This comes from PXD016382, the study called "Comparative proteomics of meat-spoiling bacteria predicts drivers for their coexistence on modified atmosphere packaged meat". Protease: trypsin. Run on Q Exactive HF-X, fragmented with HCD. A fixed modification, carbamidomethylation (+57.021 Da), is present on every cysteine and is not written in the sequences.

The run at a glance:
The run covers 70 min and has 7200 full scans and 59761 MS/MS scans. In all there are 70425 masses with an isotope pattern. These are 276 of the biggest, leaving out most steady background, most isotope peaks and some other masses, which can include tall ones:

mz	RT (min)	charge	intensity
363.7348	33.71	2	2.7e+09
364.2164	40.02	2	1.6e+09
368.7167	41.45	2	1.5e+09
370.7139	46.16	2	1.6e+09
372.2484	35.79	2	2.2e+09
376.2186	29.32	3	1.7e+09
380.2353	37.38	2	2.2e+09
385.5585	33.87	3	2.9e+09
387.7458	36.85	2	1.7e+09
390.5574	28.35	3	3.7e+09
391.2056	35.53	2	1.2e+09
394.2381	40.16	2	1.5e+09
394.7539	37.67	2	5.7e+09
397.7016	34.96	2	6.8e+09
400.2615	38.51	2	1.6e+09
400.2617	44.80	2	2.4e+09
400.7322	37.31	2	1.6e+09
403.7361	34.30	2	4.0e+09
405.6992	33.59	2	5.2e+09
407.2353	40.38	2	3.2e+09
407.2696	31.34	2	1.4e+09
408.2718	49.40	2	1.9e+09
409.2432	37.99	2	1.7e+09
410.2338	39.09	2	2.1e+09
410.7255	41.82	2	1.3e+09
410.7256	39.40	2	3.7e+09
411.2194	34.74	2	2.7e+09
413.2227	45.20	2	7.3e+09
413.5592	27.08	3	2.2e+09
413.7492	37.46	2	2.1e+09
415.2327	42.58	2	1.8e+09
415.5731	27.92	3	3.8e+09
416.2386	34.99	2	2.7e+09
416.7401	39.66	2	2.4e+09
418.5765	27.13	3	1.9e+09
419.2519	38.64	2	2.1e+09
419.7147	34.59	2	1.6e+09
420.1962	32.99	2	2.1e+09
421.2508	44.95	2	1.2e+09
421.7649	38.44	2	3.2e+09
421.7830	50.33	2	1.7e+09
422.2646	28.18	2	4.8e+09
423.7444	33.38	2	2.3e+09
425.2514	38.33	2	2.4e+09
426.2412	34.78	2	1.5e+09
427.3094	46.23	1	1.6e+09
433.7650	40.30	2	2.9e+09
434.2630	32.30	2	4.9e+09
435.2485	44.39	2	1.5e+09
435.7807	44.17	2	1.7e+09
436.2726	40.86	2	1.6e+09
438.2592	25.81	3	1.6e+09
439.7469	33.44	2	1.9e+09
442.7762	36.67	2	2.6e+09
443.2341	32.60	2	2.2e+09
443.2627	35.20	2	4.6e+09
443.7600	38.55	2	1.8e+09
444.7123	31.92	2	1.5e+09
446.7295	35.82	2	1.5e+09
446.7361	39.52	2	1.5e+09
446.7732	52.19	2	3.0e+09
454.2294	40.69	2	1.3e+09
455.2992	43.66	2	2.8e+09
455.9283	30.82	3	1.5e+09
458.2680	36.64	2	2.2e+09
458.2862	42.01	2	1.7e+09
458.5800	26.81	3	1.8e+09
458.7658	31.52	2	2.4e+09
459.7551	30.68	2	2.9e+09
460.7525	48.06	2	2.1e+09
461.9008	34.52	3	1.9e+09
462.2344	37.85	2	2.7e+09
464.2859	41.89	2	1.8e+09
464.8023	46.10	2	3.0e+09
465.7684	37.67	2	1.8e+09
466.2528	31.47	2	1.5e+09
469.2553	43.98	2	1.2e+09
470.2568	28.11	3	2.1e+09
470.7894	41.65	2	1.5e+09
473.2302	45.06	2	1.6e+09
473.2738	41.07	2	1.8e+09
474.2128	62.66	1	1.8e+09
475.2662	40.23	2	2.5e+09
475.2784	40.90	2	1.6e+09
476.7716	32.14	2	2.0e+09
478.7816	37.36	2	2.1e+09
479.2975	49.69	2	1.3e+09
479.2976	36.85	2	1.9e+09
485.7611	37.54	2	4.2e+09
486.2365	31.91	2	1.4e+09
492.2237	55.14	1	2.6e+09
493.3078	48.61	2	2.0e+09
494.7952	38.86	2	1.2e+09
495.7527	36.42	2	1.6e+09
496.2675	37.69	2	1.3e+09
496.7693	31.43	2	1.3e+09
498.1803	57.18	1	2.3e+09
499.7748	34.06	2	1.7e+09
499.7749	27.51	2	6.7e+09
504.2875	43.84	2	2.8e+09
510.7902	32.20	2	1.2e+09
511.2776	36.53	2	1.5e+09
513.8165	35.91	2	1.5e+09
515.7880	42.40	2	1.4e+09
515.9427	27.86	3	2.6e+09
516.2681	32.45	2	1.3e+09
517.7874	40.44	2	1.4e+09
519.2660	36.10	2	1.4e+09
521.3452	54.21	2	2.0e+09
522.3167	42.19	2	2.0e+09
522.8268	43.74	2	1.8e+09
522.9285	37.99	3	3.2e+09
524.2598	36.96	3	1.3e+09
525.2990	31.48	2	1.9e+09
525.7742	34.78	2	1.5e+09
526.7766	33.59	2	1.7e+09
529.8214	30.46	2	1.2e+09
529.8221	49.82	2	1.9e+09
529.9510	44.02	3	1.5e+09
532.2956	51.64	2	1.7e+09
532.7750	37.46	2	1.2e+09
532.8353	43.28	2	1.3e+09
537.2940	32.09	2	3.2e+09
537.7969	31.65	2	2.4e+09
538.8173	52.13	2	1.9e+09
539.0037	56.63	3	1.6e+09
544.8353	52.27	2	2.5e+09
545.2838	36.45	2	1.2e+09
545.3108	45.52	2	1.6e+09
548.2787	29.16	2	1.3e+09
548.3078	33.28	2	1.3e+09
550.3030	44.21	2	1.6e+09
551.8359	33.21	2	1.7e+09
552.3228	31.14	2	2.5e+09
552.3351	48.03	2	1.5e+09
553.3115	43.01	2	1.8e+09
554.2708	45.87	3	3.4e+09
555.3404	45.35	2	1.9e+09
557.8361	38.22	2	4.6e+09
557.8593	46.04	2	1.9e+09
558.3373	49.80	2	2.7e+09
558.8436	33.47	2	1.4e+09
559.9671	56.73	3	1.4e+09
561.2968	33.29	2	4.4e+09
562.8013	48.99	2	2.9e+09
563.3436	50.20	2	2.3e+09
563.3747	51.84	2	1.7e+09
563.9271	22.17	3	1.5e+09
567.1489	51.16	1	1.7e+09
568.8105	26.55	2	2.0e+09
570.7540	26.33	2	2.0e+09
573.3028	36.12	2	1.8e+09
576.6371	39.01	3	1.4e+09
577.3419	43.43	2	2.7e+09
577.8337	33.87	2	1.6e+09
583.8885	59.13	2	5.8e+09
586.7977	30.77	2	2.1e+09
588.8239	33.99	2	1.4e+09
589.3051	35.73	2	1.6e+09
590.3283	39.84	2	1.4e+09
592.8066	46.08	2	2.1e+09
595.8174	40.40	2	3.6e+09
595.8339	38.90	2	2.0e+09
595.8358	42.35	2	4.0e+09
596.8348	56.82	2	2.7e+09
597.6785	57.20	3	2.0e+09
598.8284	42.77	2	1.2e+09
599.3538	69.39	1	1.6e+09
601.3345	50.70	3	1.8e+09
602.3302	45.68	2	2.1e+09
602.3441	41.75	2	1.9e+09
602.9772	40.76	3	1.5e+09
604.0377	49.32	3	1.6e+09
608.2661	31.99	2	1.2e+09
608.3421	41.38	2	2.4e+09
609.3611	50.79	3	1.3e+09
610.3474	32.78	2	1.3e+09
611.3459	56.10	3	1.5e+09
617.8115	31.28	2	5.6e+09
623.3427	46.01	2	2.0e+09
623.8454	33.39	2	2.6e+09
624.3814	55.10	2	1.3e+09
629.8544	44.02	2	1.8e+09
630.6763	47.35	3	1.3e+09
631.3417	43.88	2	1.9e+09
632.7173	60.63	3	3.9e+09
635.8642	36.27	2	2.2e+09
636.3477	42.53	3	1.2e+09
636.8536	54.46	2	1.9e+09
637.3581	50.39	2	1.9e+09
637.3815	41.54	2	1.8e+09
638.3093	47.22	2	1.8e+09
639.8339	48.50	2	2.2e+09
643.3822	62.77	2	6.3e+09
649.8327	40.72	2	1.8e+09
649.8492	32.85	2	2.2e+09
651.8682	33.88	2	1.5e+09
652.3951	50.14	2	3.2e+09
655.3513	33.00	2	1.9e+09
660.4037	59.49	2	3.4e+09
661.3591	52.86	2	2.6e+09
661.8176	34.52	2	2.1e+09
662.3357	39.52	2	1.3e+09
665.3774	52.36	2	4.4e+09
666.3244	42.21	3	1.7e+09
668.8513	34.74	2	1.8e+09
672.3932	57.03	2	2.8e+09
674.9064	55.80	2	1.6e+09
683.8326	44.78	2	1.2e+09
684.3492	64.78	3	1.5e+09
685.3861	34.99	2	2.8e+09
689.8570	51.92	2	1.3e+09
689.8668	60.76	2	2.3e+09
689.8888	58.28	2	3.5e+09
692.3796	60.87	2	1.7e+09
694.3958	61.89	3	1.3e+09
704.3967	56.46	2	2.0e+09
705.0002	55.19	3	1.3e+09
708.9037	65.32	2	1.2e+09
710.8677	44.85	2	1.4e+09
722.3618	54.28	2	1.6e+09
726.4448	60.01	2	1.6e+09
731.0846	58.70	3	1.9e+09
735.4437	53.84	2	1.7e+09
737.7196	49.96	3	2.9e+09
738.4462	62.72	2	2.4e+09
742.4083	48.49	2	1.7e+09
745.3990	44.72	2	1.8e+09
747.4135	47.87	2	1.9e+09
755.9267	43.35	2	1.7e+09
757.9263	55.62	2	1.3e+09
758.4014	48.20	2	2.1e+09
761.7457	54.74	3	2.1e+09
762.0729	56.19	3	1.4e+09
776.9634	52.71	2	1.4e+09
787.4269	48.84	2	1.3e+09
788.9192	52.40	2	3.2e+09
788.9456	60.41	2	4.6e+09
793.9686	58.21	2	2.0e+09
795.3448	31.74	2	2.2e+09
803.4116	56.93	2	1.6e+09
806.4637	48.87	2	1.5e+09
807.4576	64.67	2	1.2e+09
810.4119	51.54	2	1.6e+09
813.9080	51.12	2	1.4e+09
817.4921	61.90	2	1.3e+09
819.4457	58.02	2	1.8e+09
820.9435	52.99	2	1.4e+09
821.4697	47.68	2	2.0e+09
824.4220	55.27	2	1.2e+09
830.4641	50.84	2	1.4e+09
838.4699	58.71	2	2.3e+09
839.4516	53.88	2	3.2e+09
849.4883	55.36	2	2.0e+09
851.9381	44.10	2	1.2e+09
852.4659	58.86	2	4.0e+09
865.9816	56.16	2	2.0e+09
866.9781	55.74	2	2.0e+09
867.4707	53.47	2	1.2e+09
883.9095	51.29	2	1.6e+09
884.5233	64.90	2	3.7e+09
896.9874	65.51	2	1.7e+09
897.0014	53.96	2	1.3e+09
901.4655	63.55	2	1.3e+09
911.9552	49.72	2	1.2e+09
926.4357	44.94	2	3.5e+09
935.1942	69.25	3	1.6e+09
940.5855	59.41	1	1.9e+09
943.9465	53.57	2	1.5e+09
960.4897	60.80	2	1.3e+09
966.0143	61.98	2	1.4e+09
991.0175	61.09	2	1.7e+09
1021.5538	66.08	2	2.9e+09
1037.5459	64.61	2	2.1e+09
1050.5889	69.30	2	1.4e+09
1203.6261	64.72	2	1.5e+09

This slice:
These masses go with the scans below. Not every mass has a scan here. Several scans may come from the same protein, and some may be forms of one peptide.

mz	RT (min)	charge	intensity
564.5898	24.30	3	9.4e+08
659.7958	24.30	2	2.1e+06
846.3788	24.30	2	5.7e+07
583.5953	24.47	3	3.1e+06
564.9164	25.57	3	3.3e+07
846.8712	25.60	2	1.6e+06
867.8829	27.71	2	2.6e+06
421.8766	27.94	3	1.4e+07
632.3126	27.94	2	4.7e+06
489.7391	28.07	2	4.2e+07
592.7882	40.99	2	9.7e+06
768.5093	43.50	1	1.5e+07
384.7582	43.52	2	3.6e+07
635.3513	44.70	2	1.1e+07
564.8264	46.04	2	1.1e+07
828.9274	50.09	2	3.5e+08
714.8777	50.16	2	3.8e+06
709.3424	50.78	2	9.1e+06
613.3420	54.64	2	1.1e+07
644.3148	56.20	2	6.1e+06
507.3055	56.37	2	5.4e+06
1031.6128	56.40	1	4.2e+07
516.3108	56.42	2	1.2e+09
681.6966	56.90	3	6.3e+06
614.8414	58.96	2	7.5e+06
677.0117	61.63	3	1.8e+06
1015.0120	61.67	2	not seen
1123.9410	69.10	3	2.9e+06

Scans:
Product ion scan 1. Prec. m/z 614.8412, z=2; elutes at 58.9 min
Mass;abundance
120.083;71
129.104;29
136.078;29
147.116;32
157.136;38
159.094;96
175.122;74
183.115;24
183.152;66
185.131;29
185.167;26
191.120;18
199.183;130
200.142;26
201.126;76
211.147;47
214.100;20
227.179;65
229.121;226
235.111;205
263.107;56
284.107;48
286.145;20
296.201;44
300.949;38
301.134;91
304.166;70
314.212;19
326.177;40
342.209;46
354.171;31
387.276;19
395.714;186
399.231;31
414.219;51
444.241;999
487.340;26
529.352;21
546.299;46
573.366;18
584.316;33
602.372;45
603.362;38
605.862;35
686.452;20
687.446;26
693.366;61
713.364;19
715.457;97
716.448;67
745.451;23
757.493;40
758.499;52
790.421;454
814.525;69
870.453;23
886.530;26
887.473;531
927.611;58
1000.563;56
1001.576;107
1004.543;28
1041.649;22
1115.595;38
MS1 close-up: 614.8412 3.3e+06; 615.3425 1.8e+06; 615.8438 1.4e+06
Best candidate: LDLPPFLEER (0.99)
Protein: Ring-cleaving dioxygenase (CNY62_03530, A0A1D2LPZ3)
Labelled peaks: 444.241 = y7^2, 887.473 = y7, 790.421 = y6, 229.121 = b2, 395.714 = y6^2, 201.126 = a2, 175.122 = y1, 120.083 = F immonium, 304.166 = y2, 183.152 = int LP-CO, 693.366 = y5, 1000.563 = y8, 211.147 = int LP, 342.209 = b3, 546.299 = y4, 326.177 = int DLP, 1115.595 = y9, 584.316 = int PPFLE, 870.453 = y7-NH3, 713.364 = int PPFLEE, 314.212 = a3

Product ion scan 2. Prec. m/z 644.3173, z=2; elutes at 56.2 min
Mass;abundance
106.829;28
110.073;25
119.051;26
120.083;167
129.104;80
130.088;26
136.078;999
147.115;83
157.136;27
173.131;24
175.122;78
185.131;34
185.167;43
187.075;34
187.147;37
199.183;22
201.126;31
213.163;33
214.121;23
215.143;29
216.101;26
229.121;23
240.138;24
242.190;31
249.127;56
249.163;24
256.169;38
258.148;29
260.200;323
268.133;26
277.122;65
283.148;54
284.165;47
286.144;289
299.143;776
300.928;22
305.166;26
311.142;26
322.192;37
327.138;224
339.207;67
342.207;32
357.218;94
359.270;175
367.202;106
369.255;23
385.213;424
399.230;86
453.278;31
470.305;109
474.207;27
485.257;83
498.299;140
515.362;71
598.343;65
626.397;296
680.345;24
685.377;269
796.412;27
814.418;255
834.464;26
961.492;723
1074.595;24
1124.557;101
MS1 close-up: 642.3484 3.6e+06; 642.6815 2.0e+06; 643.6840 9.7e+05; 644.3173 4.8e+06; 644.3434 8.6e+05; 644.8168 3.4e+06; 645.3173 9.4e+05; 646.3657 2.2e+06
Best candidate: YYFESLYFR (0.99)
Protein: Ring-cleaving dioxygenase (CNY62_03530, A0A1D2LPZ3)
Labelled peaks: 136.078 = Y immonium, 299.143 = a2, 961.492 = y7, 685.377 = y5, 814.418 = y6, 327.138 = b2, 120.083 = F immonium, 1124.557 = y8, 485.257 = y3, 175.122 = y1, 277.122 = int FE, 598.343 = y4, 249.127 = int FE-CO, 283.148 = int YF-CO, 322.192 = y2, 201.126 = int SL, 474.207 = b3, 796.412 = y6-H2O, 311.142 = int YF, 305.166 = y2-NH3, 173.131 = int SL-CO

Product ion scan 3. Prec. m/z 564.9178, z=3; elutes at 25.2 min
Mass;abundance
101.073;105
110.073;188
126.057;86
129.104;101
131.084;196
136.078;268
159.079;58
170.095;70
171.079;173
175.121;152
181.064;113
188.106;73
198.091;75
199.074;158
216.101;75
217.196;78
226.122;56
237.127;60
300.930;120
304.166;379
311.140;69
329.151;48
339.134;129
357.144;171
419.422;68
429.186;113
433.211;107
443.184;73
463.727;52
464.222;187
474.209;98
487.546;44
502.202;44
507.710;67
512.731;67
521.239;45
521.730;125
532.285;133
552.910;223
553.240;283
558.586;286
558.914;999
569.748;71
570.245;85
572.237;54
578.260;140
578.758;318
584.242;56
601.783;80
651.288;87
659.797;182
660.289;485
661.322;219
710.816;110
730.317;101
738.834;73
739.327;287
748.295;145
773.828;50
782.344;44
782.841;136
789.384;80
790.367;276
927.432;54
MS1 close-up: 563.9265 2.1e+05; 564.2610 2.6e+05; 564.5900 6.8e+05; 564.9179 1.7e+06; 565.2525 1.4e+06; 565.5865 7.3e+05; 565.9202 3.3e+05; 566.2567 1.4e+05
Best candidate: QSGTYNDHEQ[Deamidated]VEER (0.98)
Protein: Large ribosomal subunit assembly factor BipA (typA, A0A1D2L7H3)
Labelled peaks: 558.914 = prec-H2O^3, 660.289 = y10^2, 304.166 = y2, 578.758 = y9^2, 739.327 = y12^2, 790.367 = y6, 136.078 = Y immonium, 661.322 = y5, 131.084 = int GT-CO, 110.073 = H immonium, 464.222 = y7^2, 357.144 = b4-NH3, 199.074 = b2-NH3, 175.121 = y1, 748.295 = b7-H2O, 782.841 = y13^2, 532.285 = y4, 521.730 = y8^2, 710.816 = y11^2, 433.211 = y3, 101.073 = a1, 730.317 = y12-H2O^2, 474.209 = y11^3, 651.288 = b6, 570.245 = y9-NH3^2, 216.101 = b2, 198.091 = b2-H2O, 443.184 = b8-H2O^2, 188.106 = a2, 569.748 = y9-H2O^2, 512.731 = y8-H2O^2, 507.710 = b9-H2O^2, 159.079 = int GT, 572.237 = b10-H2O^2, 927.432 = y7, 773.828 = y13-H2O^2

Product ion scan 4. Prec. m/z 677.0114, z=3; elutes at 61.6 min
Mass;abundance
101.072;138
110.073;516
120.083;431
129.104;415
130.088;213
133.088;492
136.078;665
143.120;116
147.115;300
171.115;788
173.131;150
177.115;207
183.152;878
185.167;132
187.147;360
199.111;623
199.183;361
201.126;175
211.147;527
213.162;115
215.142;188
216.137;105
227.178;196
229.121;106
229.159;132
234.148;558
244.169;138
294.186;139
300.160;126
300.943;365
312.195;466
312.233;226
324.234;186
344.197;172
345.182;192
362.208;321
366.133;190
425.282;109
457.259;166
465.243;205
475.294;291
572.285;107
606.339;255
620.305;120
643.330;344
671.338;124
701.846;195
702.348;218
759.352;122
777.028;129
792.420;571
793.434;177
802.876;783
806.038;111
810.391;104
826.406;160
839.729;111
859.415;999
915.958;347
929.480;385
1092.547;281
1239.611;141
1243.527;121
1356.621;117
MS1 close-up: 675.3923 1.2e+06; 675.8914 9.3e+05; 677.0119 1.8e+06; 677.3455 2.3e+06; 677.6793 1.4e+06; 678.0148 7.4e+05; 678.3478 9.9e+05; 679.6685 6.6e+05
Best candidate: TPILSDYFYHWMIQSK (0.99)
Protein: Colicin V production membrane protein, CvpA (BTBSAS_30031, A0A1D2L3R9)
Labelled peaks: 859.415 = y13^2, 183.152 = int PI-CO, 171.115 = a2, 802.876 = y12^2, 136.078 = Y immonium, 199.111 = b2, 792.420 = y6, 234.148 = y2, 211.147 = int PI, 110.073 = H immonium, 312.195 = b3, 120.083 = F immonium, 129.104 = y1-H2O, 929.480 = y7, 199.183 = int IL-CO, 915.958 = y14^2, 643.330 = y15^3, 362.208 = y3, 147.115 = y1, 475.294 = y4, 1092.547 = y8, 606.339 = y5, 702.348 = y10^2 iso1, 130.088 = y1-NH3, 465.243 = y7^2, 227.178 = int IL, 701.846 = y10^2, 345.182 = y3-NH3, 366.133 = int SDY, 324.234 = int PIL, 201.126 = int LS, 344.197 = y3-H2O, 173.131 = int LS-CO, 1239.611 = y9, 294.186 = b3-H2O, 101.072 = Q immonium, 671.338 = prec-NH3^3, 759.352 = y11^2, 620.305 = y9^2, 425.282 = b4, 216.137 = y2-H2O

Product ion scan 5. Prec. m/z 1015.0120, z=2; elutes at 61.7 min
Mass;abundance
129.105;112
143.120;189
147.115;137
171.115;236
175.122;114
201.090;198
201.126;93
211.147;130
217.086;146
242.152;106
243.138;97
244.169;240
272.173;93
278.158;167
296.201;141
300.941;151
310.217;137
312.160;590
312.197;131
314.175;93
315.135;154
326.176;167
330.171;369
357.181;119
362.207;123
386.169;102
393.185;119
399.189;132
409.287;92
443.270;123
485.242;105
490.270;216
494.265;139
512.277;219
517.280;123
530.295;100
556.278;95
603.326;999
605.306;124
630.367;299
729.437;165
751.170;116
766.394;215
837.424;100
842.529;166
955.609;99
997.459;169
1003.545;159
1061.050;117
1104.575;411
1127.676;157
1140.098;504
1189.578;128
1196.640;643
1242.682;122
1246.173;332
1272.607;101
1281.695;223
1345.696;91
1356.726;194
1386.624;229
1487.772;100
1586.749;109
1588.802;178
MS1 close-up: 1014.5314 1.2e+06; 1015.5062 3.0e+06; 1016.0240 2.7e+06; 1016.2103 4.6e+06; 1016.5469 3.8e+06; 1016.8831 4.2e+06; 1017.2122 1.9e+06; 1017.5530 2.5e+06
Best candidate: TPILSDYFYHWMIQSK (0.45) / other (0.55)
Protein: Colicin V production membrane protein, CvpA (BTBSAS_30031, A0A1D2L3R9), if the peptide is right
Labelled peaks: 171.115 = a2, 147.115 = y1, 312.197 = b3, 362.207 = y3

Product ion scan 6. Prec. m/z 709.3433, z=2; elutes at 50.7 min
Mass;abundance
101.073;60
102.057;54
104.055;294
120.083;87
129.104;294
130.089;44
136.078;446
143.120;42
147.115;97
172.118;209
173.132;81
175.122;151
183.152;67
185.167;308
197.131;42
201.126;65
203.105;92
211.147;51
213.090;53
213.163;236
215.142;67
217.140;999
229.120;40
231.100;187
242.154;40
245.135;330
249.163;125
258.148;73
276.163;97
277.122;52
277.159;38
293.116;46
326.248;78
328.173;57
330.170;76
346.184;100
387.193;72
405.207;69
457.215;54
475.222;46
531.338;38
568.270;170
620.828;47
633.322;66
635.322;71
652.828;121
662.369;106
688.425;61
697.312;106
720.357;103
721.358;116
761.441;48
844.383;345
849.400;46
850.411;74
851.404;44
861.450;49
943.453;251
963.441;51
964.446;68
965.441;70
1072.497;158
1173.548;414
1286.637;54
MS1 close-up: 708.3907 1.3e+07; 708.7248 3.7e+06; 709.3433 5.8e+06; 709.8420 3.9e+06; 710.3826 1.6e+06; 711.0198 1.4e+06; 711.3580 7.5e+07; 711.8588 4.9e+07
Best candidate: MLTEVFEYEEK (0.99)
Protein: Ring-cleaving dioxygenase (CNY62_03530, A0A1D2LPZ3)
Labelled peaks: 217.140 = a2, 136.078 = Y immonium, 1173.548 = y9, 844.383 = y6, 245.135 = b2, 104.055 = M immonium, 129.104 = y1-H2O, 943.453 = y7, 231.100 = int TE, 568.270 = y4, 1072.497 = y8, 697.312 = y5, 346.184 = b3, 276.163 = y2, 147.115 = y1, 203.105 = int TE-CO, 120.083 = F immonium, 330.170 = int TEV, 850.411 = b7, 258.148 = y2-H2O, 387.193 = y3-H2O, 405.207 = y3, 215.142 = int LT, 201.126 = int EV-CO, 328.173 = b3-H2O, 457.215 = b4-H2O, 102.057 = E immonium, 1286.637 = y10, 213.090 = int TE-H2O, 277.122 = int FE, 293.116 = int EY, 130.089 = y1-NH3, 197.131 = int LT-H2O, 229.120 = int EV

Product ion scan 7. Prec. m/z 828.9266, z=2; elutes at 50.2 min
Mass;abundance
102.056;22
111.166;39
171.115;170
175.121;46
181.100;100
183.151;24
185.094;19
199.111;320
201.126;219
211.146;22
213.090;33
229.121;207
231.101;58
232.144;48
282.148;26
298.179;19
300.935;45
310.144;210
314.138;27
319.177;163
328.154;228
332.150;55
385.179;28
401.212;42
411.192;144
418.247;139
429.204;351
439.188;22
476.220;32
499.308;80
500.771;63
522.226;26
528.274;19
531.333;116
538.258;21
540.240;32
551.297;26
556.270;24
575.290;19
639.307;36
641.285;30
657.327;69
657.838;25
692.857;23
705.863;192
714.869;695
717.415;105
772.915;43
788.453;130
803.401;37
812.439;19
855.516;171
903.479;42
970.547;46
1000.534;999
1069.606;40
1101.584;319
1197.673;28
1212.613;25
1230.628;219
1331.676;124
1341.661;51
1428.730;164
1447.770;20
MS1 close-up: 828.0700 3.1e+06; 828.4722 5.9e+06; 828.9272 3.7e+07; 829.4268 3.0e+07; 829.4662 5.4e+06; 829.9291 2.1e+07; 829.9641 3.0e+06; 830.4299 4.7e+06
Best candidate: VEPTETPDAWIVSGR (0.99)
Protein: Large ribosomal subunit assembly factor BipA (typA, A0A1D2L7H3)
Labelled peaks: 1000.534 = y9, 714.869 = y13^2, 429.204 = int PTET, 199.111 = int PT, 1101.584 = y10, 328.154 = int EPT, 201.126 = a2, 1230.628 = y11, 310.144 = int EPT-H2O, 229.121 = b2, 705.863 = y13-H2O^2, 171.115 = int PT-CO, 1428.730 = y13, 319.177 = y3, 418.247 = y4, 788.453 = y7, 1331.676 = y12, 531.333 = y5, 717.415 = y6, 181.100 = int PT-H2O, 500.771 = y9^2, 231.101 = int TE, 332.150 = int TET, 232.144 = y2, 175.121 = y1, 903.479 = y8, 639.307 = b6-H2O, 213.090 = int PD, 641.285 = int PTETPD, 385.179 = int TPDA, 314.138 = int TPD, 551.297 = y10^2, 1212.613 = y11-H2O, 556.270 = b5, 102.056 = E immonium, 538.258 = b5-H2O, 185.094 = int PD-CO, 528.274 = a5, 298.179 = a3

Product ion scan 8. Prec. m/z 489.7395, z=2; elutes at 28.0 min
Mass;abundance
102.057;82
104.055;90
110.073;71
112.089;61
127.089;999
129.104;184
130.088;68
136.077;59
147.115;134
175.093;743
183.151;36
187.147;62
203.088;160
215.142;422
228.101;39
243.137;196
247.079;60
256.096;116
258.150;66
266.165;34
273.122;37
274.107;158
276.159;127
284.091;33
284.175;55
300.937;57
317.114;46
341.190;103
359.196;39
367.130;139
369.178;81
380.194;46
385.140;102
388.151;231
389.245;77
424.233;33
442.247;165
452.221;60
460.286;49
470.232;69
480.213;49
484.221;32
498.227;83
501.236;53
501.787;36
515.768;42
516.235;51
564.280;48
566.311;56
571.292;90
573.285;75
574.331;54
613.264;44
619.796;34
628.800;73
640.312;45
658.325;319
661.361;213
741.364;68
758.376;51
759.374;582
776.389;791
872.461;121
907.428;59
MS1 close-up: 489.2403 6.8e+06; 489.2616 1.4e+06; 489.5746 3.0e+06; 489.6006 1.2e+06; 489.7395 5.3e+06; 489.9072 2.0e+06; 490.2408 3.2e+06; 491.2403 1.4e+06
Best candidate: AMDSNAIEK (0.99)
Protein: Large ribosomal subunit assembly factor BipA (typA, A0A1D2L7H3)
Labelled peaks: 776.389 = y7, 175.093 = a2, 388.151 = int DSNA, 661.361 = y6, 129.104 = y1-H2O, 203.088 = b2, 147.115 = y1, 276.159 = y2, 104.055 = M immonium, 102.057 = E immonium, 389.245 = y3, 130.088 = y1-NH3, 258.150 = y2-H2O, 907.428 = y8, 574.331 = y5, 758.376 = y7-H2O, 460.286 = y4, 317.114 = int DSN, 273.122 = int SNA

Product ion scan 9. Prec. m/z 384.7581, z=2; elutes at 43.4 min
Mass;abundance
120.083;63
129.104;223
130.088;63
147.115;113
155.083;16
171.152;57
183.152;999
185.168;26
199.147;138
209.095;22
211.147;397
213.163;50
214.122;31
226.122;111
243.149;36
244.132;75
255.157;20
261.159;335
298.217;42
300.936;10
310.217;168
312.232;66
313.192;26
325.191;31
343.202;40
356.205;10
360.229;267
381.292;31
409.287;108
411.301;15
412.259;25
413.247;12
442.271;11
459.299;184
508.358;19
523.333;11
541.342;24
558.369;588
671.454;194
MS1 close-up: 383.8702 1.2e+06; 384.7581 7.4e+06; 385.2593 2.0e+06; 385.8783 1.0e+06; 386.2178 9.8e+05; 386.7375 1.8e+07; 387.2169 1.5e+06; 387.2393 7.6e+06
Best candidate: PIVVVNK (0.99)
Protein: Large ribosomal subunit assembly factor BipA (typA, A0A1D2L7H3)
Labelled peaks: 183.152 = a2, 558.369 = y5, 211.147 = b2, 261.159 = y2, 360.229 = y3, 129.104 = y1-H2O, 671.454 = y6, 459.299 = y4, 310.217 = b3, 199.147 = int VV, 147.115 = y1, 409.287 = b4, 244.132 = y2-NH3, 312.232 = int IVV, 130.088 = y1-NH3, 171.152 = int VV-CO, 213.163 = int IV, 298.217 = int VVV, 343.202 = y3-NH3, 243.149 = y2-H2O, 214.122 = int VN, 381.292 = a4, 313.192 = int VVN, 185.168 = int IV-CO, 412.259 = int VVVN, 541.342 = y5-NH3, 508.358 = b5, 411.301 = int IVVV, 442.271 = y4-NH3

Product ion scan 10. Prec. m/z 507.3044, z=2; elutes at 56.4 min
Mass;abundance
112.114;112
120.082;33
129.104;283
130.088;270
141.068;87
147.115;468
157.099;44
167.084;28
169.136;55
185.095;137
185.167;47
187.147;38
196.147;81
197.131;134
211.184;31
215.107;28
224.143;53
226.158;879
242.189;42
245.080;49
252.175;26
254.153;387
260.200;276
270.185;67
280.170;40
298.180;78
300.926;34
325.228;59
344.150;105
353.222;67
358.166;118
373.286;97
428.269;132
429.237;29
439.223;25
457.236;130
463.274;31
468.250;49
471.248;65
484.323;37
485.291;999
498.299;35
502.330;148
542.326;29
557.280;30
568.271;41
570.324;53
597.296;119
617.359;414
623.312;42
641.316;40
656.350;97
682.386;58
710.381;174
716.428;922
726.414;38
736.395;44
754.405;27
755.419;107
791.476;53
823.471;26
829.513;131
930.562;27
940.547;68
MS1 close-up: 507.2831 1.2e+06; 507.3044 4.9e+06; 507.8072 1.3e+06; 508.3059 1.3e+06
Best candidate: T[Dehydrated]TIVDELLK (0.60) / T[Dehydrated]TLVDELLK (0.25) / other (0.15)
Protein: Large ribosomal subunit assembly factor BipA (typA, A0A1D2L7H3)
Labelled peaks under the best match: 716.428 = y6, 147.115 = y1, 617.359 = y5, 129.104 = y1-H2O, 260.200 = y2, 130.088 = y1-NH3, 502.330 = y4, 185.095 = b2, 829.513 = y7, 457.236 = int IVDE, 358.166 = int DEL, 344.150 = int VDE, 373.286 = y3, 298.180 = b3, 270.185 = a3, 471.248 = int DELL, 245.080 = int DE, 157.099 = a2, 736.395 = b7-H2O, 242.189 = y2-H2O, 623.312 = b6-H2O, 280.170 = b3-H2O, 641.316 = b6, 726.414 = a7, 484.323 = y4-H2O, 498.299 = prec-H2O^2, 429.237 = int TIVD, 215.107 = int VD, 167.084 = b2-H2O, 930.562 = y8, 754.405 = b7

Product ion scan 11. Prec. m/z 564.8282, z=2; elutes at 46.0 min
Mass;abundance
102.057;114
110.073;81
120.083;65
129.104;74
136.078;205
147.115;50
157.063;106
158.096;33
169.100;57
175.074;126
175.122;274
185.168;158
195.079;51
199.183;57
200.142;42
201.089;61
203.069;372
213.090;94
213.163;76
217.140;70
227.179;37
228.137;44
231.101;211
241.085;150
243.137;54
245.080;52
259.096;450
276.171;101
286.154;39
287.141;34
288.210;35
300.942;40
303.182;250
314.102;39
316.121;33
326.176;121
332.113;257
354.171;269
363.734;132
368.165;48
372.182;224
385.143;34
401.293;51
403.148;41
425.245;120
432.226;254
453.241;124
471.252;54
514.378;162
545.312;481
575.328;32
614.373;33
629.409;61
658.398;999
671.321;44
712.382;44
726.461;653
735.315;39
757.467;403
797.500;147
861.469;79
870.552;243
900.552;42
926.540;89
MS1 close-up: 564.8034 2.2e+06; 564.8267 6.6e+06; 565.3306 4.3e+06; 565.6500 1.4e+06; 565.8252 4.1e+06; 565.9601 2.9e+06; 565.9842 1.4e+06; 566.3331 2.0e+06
Best candidate: EELVLIEQR (0.90)
Protein: Ring-cleaving dioxygenase (CNY62_03530, A0A1D2LPZ3)
Labelled peaks: 658.398 = y5, 545.312 = y4, 259.096 = b2, 757.467 = y6, 175.122 = y1, 354.171 = b3-H2O, 432.226 = y3, 303.182 = y2, 870.552 = y7, 372.182 = b3, 231.101 = a2, 185.168 = int LV-CO, 241.085 = b2-H2O, 453.241 = b4-H2O, 102.057 = a1, 213.163 = int LV, 199.183 = int LI-CO, 243.137 = int EL, 471.252 = b4, 286.154 = y2-NH3, 227.179 = int LI, 158.096 = y1-NH3

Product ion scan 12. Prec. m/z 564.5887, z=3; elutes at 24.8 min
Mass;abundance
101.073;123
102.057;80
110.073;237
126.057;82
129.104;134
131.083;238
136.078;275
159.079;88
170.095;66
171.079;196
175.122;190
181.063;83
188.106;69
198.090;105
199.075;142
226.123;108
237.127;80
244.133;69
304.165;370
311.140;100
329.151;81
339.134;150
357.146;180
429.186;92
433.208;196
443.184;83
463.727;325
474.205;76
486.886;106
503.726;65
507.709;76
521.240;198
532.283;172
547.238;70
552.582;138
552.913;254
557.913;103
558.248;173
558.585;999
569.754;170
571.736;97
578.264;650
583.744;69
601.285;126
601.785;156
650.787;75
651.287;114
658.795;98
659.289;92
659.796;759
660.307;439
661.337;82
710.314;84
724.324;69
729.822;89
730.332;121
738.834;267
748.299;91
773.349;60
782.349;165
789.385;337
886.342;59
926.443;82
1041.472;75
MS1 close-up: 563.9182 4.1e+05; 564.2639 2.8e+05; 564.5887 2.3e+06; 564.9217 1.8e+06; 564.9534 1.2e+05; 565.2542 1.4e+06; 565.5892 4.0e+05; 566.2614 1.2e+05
Compared with scan 3, this peptide measures about 0.99 Da lighter. Shared peaks include scan 3's b6, y1, y2, y3 and y4. Moved by the same mass, divided by the ion's charge: scan 3's y6 to 789.385, y7 to 926.443, y7^2 to 463.727, y8^2 to 521.240, y9^2 to 578.264.
Best candidate: QSGTYNDHEQVEER (0.99)
Protein: Large ribosomal subunit assembly factor BipA (typA, A0A1D2L7H3)
Labelled peaks: 558.585 = prec-H2O^3, 659.796 = y10^2, 578.264 = y9^2, 304.165 = y2, 789.385 = y6, 463.727 = y7^2, 136.078 = Y immonium, 738.834 = y12^2, 131.083 = int GT-CO, 110.073 = H immonium, 521.240 = y8^2, 433.208 = y3, 175.122 = y1, 357.146 = b4-NH3, 532.283 = y4, 569.754 = y9-NH3^2, 782.349 = y13^2, 199.075 = b2-NH3, 101.073 = a1, 651.287 = b6, 198.090 = b2-H2O, 571.736 = b10-H2O^2, 748.299 = b7-H2O, 729.822 = y12-H2O^2, 159.079 = int GT, 710.314 = y11^2, 443.184 = b8-H2O^2, 926.443 = y7, 102.057 = E immonium, 507.709 = b9-H2O^2, 1041.472 = y8, 650.787 = y10-H2O^2, 188.106 = a2, 773.349 = y13-H2O^2, 886.342 = b8-NH3

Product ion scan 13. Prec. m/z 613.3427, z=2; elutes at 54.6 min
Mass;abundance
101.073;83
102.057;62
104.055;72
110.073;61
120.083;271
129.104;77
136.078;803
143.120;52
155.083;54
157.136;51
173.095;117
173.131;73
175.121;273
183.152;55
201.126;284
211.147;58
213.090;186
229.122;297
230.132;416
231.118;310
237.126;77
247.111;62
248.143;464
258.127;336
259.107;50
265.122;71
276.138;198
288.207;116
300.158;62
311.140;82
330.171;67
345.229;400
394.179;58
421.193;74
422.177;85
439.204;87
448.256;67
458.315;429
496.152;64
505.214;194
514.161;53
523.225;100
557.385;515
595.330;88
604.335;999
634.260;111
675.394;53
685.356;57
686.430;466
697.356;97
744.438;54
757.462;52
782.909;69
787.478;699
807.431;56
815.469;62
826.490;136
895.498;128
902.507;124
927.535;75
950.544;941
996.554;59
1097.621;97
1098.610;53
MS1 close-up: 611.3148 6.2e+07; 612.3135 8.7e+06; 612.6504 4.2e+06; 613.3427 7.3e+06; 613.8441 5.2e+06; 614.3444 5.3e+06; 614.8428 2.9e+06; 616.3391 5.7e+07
Best candidate: QFYTEVLGLR (0.99)
Protein: Ring-cleaving dioxygenase (CNY62_03530, A0A1D2LPZ3)
Labelled peaks: 604.335 = prec-H2O^2, 950.544 = y8, 136.078 = Y immonium, 787.478 = y7, 557.385 = y5, 686.430 = y6, 248.143 = a2, 458.315 = y4, 345.229 = y3, 258.127 = b2-H2O, 229.122 = int EV, 201.126 = int EV-CO, 175.121 = y1, 120.083 = F immonium, 276.138 = b2, 288.207 = y2, 523.225 = b4-NH3, 1097.621 = y9, 439.204 = b3, 422.177 = b3-NH3, 101.073 = a1, 237.126 = int YT-CO, 421.193 = b3-H2O, 265.122 = int YT, 330.171 = int TEV, 102.057 = E immonium, 247.111 = int YT-H2O

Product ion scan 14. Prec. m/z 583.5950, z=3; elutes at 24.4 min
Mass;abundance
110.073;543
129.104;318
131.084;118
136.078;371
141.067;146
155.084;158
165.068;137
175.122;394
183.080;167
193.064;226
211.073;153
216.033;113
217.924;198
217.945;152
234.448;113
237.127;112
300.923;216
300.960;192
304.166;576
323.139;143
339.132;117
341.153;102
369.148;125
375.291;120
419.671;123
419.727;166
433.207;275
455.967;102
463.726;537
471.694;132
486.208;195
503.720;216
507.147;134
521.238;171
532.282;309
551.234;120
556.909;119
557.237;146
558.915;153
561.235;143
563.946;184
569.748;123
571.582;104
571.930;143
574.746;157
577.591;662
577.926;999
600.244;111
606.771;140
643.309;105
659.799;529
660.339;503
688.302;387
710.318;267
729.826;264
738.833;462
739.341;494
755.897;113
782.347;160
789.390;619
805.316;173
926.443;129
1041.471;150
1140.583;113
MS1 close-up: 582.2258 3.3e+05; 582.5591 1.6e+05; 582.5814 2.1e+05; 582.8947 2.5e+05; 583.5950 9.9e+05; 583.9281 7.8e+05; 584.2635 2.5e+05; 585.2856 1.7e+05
Best candidate: no reliable match

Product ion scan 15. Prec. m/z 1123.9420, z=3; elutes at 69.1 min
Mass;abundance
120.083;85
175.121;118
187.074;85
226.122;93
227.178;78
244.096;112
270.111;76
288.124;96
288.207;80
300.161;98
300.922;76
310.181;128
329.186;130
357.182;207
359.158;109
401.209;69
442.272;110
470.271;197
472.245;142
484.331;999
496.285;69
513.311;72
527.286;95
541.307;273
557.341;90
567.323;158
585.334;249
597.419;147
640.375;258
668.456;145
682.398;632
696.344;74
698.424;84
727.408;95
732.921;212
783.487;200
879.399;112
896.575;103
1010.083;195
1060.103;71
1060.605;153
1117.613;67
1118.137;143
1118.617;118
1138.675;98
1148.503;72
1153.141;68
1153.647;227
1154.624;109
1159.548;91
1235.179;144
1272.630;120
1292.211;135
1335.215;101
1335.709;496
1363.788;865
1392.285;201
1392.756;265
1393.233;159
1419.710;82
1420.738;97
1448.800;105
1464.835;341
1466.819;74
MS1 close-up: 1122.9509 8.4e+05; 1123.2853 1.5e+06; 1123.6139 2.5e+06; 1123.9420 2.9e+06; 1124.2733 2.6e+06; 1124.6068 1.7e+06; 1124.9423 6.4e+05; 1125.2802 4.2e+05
Best candidate: AGDLIAVSGMEDIFVGETVTPQNQLDALPVLR as its M+1 isotope (0.99)
Protein: Large ribosomal subunit assembly factor BipA (typA, A0A1D2L7H3)
Labelled peaks: 484.331 = y4, 1363.788 = y12, 682.398 = y12^2, 1464.835 = y13, 541.307 = b6, 640.375 = b7, 732.921 = y13^2, 357.182 = b4, 783.487 = y7, 470.271 = b5, 597.419 = y5, 668.456 = y6, 329.186 = a4, 1272.630 = b13, 175.121 = y1, 244.096 = b3, 442.272 = a5, 1154.624 = y21-NH3^2, 896.575 = y8, 300.161 = int LDA, 1138.675 = y10, 288.124 = int GET, 727.408 = b8, 226.122 = int PQ, 1159.548 = b12, 120.083 = F immonium, 187.074 = int GE, 1419.710 = b14, 288.207 = y2, 227.178 = int LI, 270.111 = int GET-H2O, 696.344 = int PQNQLD, 513.311 = a6

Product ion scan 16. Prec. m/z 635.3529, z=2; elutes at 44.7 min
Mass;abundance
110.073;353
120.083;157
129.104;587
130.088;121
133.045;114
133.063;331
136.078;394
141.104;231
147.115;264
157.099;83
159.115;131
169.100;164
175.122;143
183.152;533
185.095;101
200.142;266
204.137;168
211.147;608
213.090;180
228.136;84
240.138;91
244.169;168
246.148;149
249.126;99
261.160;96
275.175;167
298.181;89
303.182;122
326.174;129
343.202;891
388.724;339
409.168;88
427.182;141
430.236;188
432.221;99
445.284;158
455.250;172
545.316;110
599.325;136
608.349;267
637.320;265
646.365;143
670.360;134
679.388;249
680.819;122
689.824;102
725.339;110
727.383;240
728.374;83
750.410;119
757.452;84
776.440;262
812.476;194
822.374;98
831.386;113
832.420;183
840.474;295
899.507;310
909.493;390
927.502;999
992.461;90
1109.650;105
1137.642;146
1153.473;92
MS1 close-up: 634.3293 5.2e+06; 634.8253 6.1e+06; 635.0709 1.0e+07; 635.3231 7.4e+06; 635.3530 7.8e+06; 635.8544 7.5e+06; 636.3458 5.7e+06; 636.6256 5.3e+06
Best candidate: RAEIEAGLSPLN (0.99)
Protein: Ring-cleaving dioxygenase (CNY62_03530, A0A1D2LPZ3)
Labelled peaks: 927.502 = b9, 343.202 = y3, 909.493 = b9-H2O, 133.063 = y1, 899.507 = a9, 840.474 = b8, 727.383 = b7, 812.476 = a8, 430.236 = y4, 455.250 = b9-H2O^2, 246.148 = y2, 1137.642 = b11, 599.325 = b5, 670.360 = b6, 326.174 = y3-NH3, 1109.650 = a11, 298.181 = int LSP, 228.136 = y2-H2O
Apparently also in the isolation window: HGMTPIICCGETLEQR, 3+, precursor 634.64. Ions: 175.122 = y1, 303.182 = y2, 427.182 = b4, 545.316 = y4, 637.320 = b6, 646.365 = y5, 750.410 = b7, 992.461 = y8

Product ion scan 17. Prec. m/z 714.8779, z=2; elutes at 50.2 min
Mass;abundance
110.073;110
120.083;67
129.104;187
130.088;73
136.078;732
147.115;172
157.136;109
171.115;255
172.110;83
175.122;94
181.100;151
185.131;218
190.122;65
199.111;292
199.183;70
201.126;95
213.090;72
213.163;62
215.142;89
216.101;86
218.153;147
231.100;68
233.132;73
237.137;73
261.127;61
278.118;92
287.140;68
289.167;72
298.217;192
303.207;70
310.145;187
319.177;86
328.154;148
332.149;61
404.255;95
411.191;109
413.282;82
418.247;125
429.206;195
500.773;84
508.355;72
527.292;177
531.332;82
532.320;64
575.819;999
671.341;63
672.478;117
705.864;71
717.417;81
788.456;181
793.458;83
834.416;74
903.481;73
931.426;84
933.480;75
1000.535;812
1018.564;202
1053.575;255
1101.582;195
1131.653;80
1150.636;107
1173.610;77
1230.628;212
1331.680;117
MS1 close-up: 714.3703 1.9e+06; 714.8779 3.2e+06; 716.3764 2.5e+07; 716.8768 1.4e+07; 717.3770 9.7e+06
Compared with scan 7, the neutral mass is about 228.10 Da lighter. Shared peaks include that scan's y6, y7, y8, y9, y9^2, y10, y11 and y12.
Best candidate: PTETPDAWIVSGR (0.90)
Protein: Large ribosomal subunit assembly factor BipA (typA, A0A1D2L7H3)
Labelled peaks: 1000.535 = y9, 199.111 = b2, 171.115 = a2, 1230.628 = y11, 429.206 = b4, 1101.582 = y10, 310.145 = b3-H2O, 788.456 = y7, 181.100 = b2-H2O, 328.154 = b3, 418.247 = y4, 1331.680 = y12, 411.191 = b4-H2O, 175.122 = y1, 319.177 = y3, 500.773 = y9^2, 531.332 = y5, 717.417 = y6, 903.481 = y8, 705.864 = prec-H2O^2, 332.149 = int TET

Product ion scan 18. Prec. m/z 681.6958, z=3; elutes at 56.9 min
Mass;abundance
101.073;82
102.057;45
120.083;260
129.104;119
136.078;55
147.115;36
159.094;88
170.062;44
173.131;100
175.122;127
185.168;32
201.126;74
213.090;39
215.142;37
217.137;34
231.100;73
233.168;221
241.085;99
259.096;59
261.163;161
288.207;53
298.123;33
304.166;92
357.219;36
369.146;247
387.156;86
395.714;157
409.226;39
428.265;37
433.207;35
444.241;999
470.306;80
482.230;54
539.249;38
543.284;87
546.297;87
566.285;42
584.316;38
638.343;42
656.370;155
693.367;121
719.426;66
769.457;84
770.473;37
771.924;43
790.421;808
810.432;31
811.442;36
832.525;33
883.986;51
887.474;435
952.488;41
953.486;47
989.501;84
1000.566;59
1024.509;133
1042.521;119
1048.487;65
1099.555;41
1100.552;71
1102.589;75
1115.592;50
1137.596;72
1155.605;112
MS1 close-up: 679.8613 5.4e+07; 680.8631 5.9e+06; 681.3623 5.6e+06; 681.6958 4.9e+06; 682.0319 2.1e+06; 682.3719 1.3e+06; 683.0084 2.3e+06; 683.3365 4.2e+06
Best candidate: EEQLGEKLDLPPFLEER as its M+1 isotope (0.99)
Protein: Ring-cleaving dioxygenase (CNY62_03530, A0A1D2LPZ3)
Labelled peaks: 444.241 = y7^2, 790.421 = y6, 887.474 = y7, 120.083 = F immonium, 369.146 = b3-H2O, 233.168 = int FL-CO, 261.163 = int FL, 395.714 = y6^2, 1024.509 = b9-H2O, 175.122 = y1, 693.367 = y5, 1042.521 = b9, 1155.605 = b10, 241.085 = b2-H2O, 304.166 = y2, 546.297 = y4, 387.156 = b3, 101.073 = Q immonium, 470.306 = int KLDL, 231.100 = a2, 1137.596 = b10-H2O, 1000.566 = y8, 259.096 = b2, 482.230 = b4-H2O, 883.986 = y15-NH3^2, 1115.592 = y9, 102.057 = a1, 771.924 = y13^2, 539.249 = b5-H2O, 584.316 = int PPFLE, 357.219 = int KLD, 433.207 = y3

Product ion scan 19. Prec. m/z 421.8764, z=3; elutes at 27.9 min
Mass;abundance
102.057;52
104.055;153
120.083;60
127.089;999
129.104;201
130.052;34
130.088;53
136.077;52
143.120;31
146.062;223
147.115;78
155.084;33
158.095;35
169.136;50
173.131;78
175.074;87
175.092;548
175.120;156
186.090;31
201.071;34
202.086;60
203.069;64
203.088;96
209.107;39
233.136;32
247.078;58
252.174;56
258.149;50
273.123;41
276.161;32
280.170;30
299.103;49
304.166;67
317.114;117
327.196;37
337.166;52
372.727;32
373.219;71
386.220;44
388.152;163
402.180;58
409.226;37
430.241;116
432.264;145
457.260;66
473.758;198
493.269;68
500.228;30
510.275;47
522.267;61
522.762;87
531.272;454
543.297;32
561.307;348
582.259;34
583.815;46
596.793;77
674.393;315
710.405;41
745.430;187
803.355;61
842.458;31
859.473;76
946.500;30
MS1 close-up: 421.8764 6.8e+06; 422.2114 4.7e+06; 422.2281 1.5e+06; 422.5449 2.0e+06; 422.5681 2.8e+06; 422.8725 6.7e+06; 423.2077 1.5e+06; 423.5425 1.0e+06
Against scan 8, this peptide measures about 285.14 Da heavier. The peaks in common include that scan's b2. Moved by the same mass: scan 8's y1 to 432.264 (y3 here), y2 to 561.307 (y4 here), y3 to 674.393 (y5 here), y4 to 745.430 (y6 here), y5 to 859.473 (y7 here).
Best candidate: AMDSNAIEKER (0.99)
Protein: Large ribosomal subunit assembly factor BipA (typA, A0A1D2L7H3)
Labelled peaks: 175.092 = a2, 531.272 = y9^2, 561.307 = y4, 674.393 = y5, 473.758 = y8^2, 745.430 = y6, 388.152 = int DSNA, 175.120 = y1, 104.055 = M immonium, 432.264 = y3, 317.114 = int DSN, 430.241 = y7^2, 203.088 = b2, 522.762 = y9-NH3^2, 175.074 = int DS-CO, 596.793 = y10^2, 859.473 = y7, 373.219 = y6^2, 304.166 = y2, 203.069 = int DS, 522.267 = y9-H2O^2, 202.086 = int SN, 247.078 = int MD, 102.057 = E immonium, 258.149 = int EK, 299.103 = int DSN-H2O, 273.123 = int SNA, 158.095 = y1-NH3, 543.297 = y4-H2O, 186.090 = int NA, 946.500 = y8

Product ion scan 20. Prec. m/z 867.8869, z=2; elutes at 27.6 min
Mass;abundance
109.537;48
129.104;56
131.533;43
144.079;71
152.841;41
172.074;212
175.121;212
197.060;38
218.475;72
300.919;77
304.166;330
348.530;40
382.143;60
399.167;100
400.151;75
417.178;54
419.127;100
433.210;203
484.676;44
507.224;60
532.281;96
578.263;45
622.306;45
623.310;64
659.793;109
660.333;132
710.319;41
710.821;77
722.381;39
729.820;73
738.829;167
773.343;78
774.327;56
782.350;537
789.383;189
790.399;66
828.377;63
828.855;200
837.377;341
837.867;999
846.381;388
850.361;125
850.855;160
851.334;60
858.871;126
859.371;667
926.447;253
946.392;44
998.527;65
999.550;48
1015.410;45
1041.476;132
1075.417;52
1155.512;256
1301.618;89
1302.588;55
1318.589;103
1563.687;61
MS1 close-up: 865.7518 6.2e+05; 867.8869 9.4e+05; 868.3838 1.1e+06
Compared with scan 12, the neutral mass is about 43.01 Da heavier. The peaks in common include that scan's y6, y7, y8, y9^2, y10^2, y11^2, y12^2 and y13^2.
Best candidate: [Carbamyl]-QSGTYNDHEQVEER (0.85) / other (0.15)
Protein: Large ribosomal subunit assembly factor BipA (typA, A0A1D2L7H3)
Labelled peaks: 859.371 = prec-NH3^2, 782.350 = y13^2, 304.166 = y2, 1155.512 = y9, 926.447 = y7, 175.121 = y1, 172.074 = b1, 433.210 = y3, 789.383 = y6, 738.829 = y12^2, 660.333 = y5, 1041.476 = y8, 858.871 = prec-H2O^2, 659.793 = y10^2, 1318.589 = y10, 399.167 = b4-H2O, 532.281 = y4, 773.343 = y13-H2O^2, 400.151 = b4-NH3, 729.820 = y12-H2O^2, 144.079 = a1, 1563.687 = y13, 382.143 = int DHE, 417.178 = b4, 1075.417 = b9, 578.263 = y9^2, 710.319 = y11^2

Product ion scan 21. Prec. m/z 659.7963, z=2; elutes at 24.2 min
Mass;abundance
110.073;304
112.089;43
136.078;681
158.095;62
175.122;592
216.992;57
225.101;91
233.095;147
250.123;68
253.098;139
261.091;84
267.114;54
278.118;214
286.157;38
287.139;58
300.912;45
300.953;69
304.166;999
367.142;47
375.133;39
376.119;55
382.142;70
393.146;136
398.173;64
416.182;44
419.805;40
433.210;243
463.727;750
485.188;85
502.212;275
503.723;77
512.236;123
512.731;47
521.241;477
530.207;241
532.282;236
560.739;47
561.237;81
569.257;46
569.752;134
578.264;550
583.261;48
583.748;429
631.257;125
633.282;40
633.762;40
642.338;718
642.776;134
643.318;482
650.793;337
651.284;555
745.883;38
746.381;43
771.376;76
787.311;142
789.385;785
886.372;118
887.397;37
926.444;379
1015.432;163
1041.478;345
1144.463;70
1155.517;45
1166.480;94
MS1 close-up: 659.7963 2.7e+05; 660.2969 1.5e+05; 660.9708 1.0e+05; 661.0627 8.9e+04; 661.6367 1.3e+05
Relative to scan 12, this peptide measures about 373.17 Da lighter. The two peak together, so the shorter may have broken off the longer in the ion source. The peaks in common include that scan's y3, y4, y6, y7, y7^2, y8, y8^2 and y9^2. Shifted by that mass: scan 12's b6 to 278.118 (b2 here).
Best candidate: YNDHEQVEER (0.99)
Protein: Large ribosomal subunit assembly factor BipA (typA, A0A1D2L7H3)
Labelled peaks: 304.166 = y2, 789.385 = y6, 463.727 = y7^2, 136.078 = Y immonium, 175.122 = y1, 651.284 = prec-NH3^2, 578.264 = y9^2, 643.318 = y5-NH3, 521.241 = y8^2, 926.444 = y7, 1041.478 = y8, 650.793 = prec-H2O^2, 110.073 = H immonium, 502.212 = a4, 433.210 = y3, 530.207 = b4, 532.282 = y4, 278.118 = b2, 1015.432 = b8, 787.311 = b6, 253.098 = int DH, 393.146 = b3, 569.752 = y9-NH3^2, 512.236 = y8-H2O^2, 225.101 = int DH-CO, 261.091 = b2-NH3, 771.376 = y6-H2O, 1144.463 = b9, 382.142 = int DHE, 250.123 = a2, 158.095 = y1-NH3, 287.139 = y2-NH3, 376.119 = b3-NH3, 267.114 = int HE, 512.731 = y8-NH3^2, 367.142 = int NDH, 569.257 = y9-H2O^2, 1155.517 = y9, 416.182 = y3-NH3, 112.089 = R-NH3 immonium, 375.133 = b3-H2O, 286.157 = y2-H2O

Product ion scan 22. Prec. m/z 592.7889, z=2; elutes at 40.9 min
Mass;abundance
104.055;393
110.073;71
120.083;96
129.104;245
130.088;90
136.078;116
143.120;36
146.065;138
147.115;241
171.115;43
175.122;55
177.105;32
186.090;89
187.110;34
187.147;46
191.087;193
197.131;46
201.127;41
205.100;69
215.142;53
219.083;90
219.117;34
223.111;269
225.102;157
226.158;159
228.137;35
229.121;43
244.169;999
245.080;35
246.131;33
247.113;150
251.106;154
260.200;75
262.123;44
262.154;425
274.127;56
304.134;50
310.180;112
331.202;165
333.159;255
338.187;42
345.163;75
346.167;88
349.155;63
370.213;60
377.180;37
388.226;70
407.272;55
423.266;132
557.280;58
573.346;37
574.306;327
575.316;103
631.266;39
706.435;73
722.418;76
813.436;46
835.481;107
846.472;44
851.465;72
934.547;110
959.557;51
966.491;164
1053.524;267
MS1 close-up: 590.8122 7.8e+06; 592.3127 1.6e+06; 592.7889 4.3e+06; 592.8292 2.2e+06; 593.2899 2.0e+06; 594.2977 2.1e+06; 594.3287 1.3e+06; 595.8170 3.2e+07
Best candidate: MSDEEGILYK (0.99)
Protein: Ring-cleaving dioxygenase (CNY62_03530, A0A1D2LPZ3)
Labelled peaks: 104.055 = M immonium, 1053.524 = y9, 129.104 = y1-H2O, 147.115 = y1, 191.087 = a2, 966.491 = y8, 423.266 = y3, 136.078 = Y immonium, 310.180 = y2, 130.088 = y1-NH3, 219.083 = b2, 722.418 = y6, 851.465 = y7

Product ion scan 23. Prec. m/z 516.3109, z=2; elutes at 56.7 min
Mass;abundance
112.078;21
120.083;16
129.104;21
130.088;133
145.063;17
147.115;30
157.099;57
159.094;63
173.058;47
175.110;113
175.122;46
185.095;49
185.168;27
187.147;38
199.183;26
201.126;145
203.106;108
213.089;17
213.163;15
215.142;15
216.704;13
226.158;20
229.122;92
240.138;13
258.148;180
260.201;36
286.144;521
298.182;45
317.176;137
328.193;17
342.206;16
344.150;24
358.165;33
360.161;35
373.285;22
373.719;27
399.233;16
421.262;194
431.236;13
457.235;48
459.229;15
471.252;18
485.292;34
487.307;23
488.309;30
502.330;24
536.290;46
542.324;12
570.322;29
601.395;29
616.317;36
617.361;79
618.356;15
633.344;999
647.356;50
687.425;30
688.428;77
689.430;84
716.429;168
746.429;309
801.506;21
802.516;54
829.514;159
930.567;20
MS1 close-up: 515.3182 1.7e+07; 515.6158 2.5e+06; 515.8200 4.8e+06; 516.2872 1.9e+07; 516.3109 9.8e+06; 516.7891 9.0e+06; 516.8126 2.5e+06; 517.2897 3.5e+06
Best candidate: TTIVDELLK (0.85) / TTLVDELLK (0.15)
Protein: Large ribosomal subunit assembly factor BipA (typA, A0A1D2L7H3)
Labelled peaks under the best match: 716.429 = y6, 829.514 = y7, 130.088 = y1-NH3, 175.110 = a2, 203.106 = b2, 617.361 = y5, 185.095 = b2-H2O, 457.235 = int IVDE, 298.182 = b3-H2O, 260.201 = y2, 358.165 = int DEL, 147.115 = y1, 344.150 = int VDE, 502.330 = y4, 373.285 = y3, 129.104 = y1-H2O, 930.567 = y8, 471.252 = int DELL, 328.193 = int IVD
Apparently also in the isolation window: DLLSLAIQR, 2+, precursor 514.82. Ions: 175.122 = y1, 229.122 = b2, 342.206 = b3, 487.307 = y4, 542.324 = b5, 687.425 = y6

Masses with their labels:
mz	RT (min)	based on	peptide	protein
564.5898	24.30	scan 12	QSGTYNDHEQVEER	typA
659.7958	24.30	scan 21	YNDHEQVEER	typA
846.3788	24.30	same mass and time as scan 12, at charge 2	QSGTYNDHEQVEER	typA
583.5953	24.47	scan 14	unknown	-
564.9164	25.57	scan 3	QSGTYNDHEQ[Deamidated]VEER	typA
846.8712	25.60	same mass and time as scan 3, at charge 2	QSGTYNDHEQ[Deamidated]VEER	typA
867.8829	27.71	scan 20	[Carbamyl]-QSGTYNDHEQVEER	typA
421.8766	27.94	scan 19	AMDSNAIEKER	typA
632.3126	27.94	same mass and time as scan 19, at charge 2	AMDSNAIEKER	typA
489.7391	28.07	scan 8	AMDSNAIEK	typA
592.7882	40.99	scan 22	MSDEEGILYK	Ring-cleaving dioxygenase (A0A1D2LPZ3)
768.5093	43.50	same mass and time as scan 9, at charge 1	PIVVVNK	typA
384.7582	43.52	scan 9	PIVVVNK	typA
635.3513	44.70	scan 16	RAEIEAGLSPLN	Ring-cleaving dioxygenase (A0A1D2LPZ3)
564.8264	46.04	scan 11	EELVLIEQR	Ring-cleaving dioxygenase (A0A1D2LPZ3)
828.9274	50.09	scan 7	VEPTETPDAWIVSGR	typA
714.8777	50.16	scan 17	PTETPDAWIVSGR	typA
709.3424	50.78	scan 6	MLTEVFEYEEK	Ring-cleaving dioxygenase (A0A1D2LPZ3)
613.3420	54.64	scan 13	QFYTEVLGLR	Ring-cleaving dioxygenase (A0A1D2LPZ3)
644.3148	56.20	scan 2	YYFESLYFR	Ring-cleaving dioxygenase (A0A1D2LPZ3)
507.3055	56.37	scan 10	T[Dehydrated]TIVDELLK (I or L uncertain)	typA
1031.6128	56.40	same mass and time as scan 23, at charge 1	TTIVDELLK	typA
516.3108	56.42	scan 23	TTIVDELLK	typA
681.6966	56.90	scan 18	EEQLGEKLDLPPFLEER as its M+1 isotope	Ring-cleaving dioxygenase (A0A1D2LPZ3)
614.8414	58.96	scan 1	LDLPPFLEER	Ring-cleaving dioxygenase (A0A1D2LPZ3)
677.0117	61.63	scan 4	TPILSDYFYHWMIQSK	Colicin V production membrane protein, CvpA (A0A1D2L3R9)
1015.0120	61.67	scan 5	TPILSDYFYHWMIQSK (only a guess)	Colicin V production membrane protein, CvpA (A0A1D2L3R9), if the peptide is right
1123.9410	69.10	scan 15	AGDLIAVSGMEDIFVGETVTPQNQLDALPVLR as its M+1 isotope	typA

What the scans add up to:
- Scans 1, 2, 6, 11, 13, 16, 18 and 22: 8 peptides of Ring-cleaving dioxygenase (CNY62_03530, A0A1D2LPZ3). These scans cover residues 22-31, 174-194, 231-239, 254-262 and 284-312 of its 312 residues.
- Scans 3, 7, 8, 9, 10, 12, 15, 17, 19, 20, 21 and 23: 9 peptides of Large ribosomal subunit assembly factor BipA (typA, A0A1D2L7H3). These scans cover residues 21-54, 125-131, 274-305 and 351-365 of its 609 residues.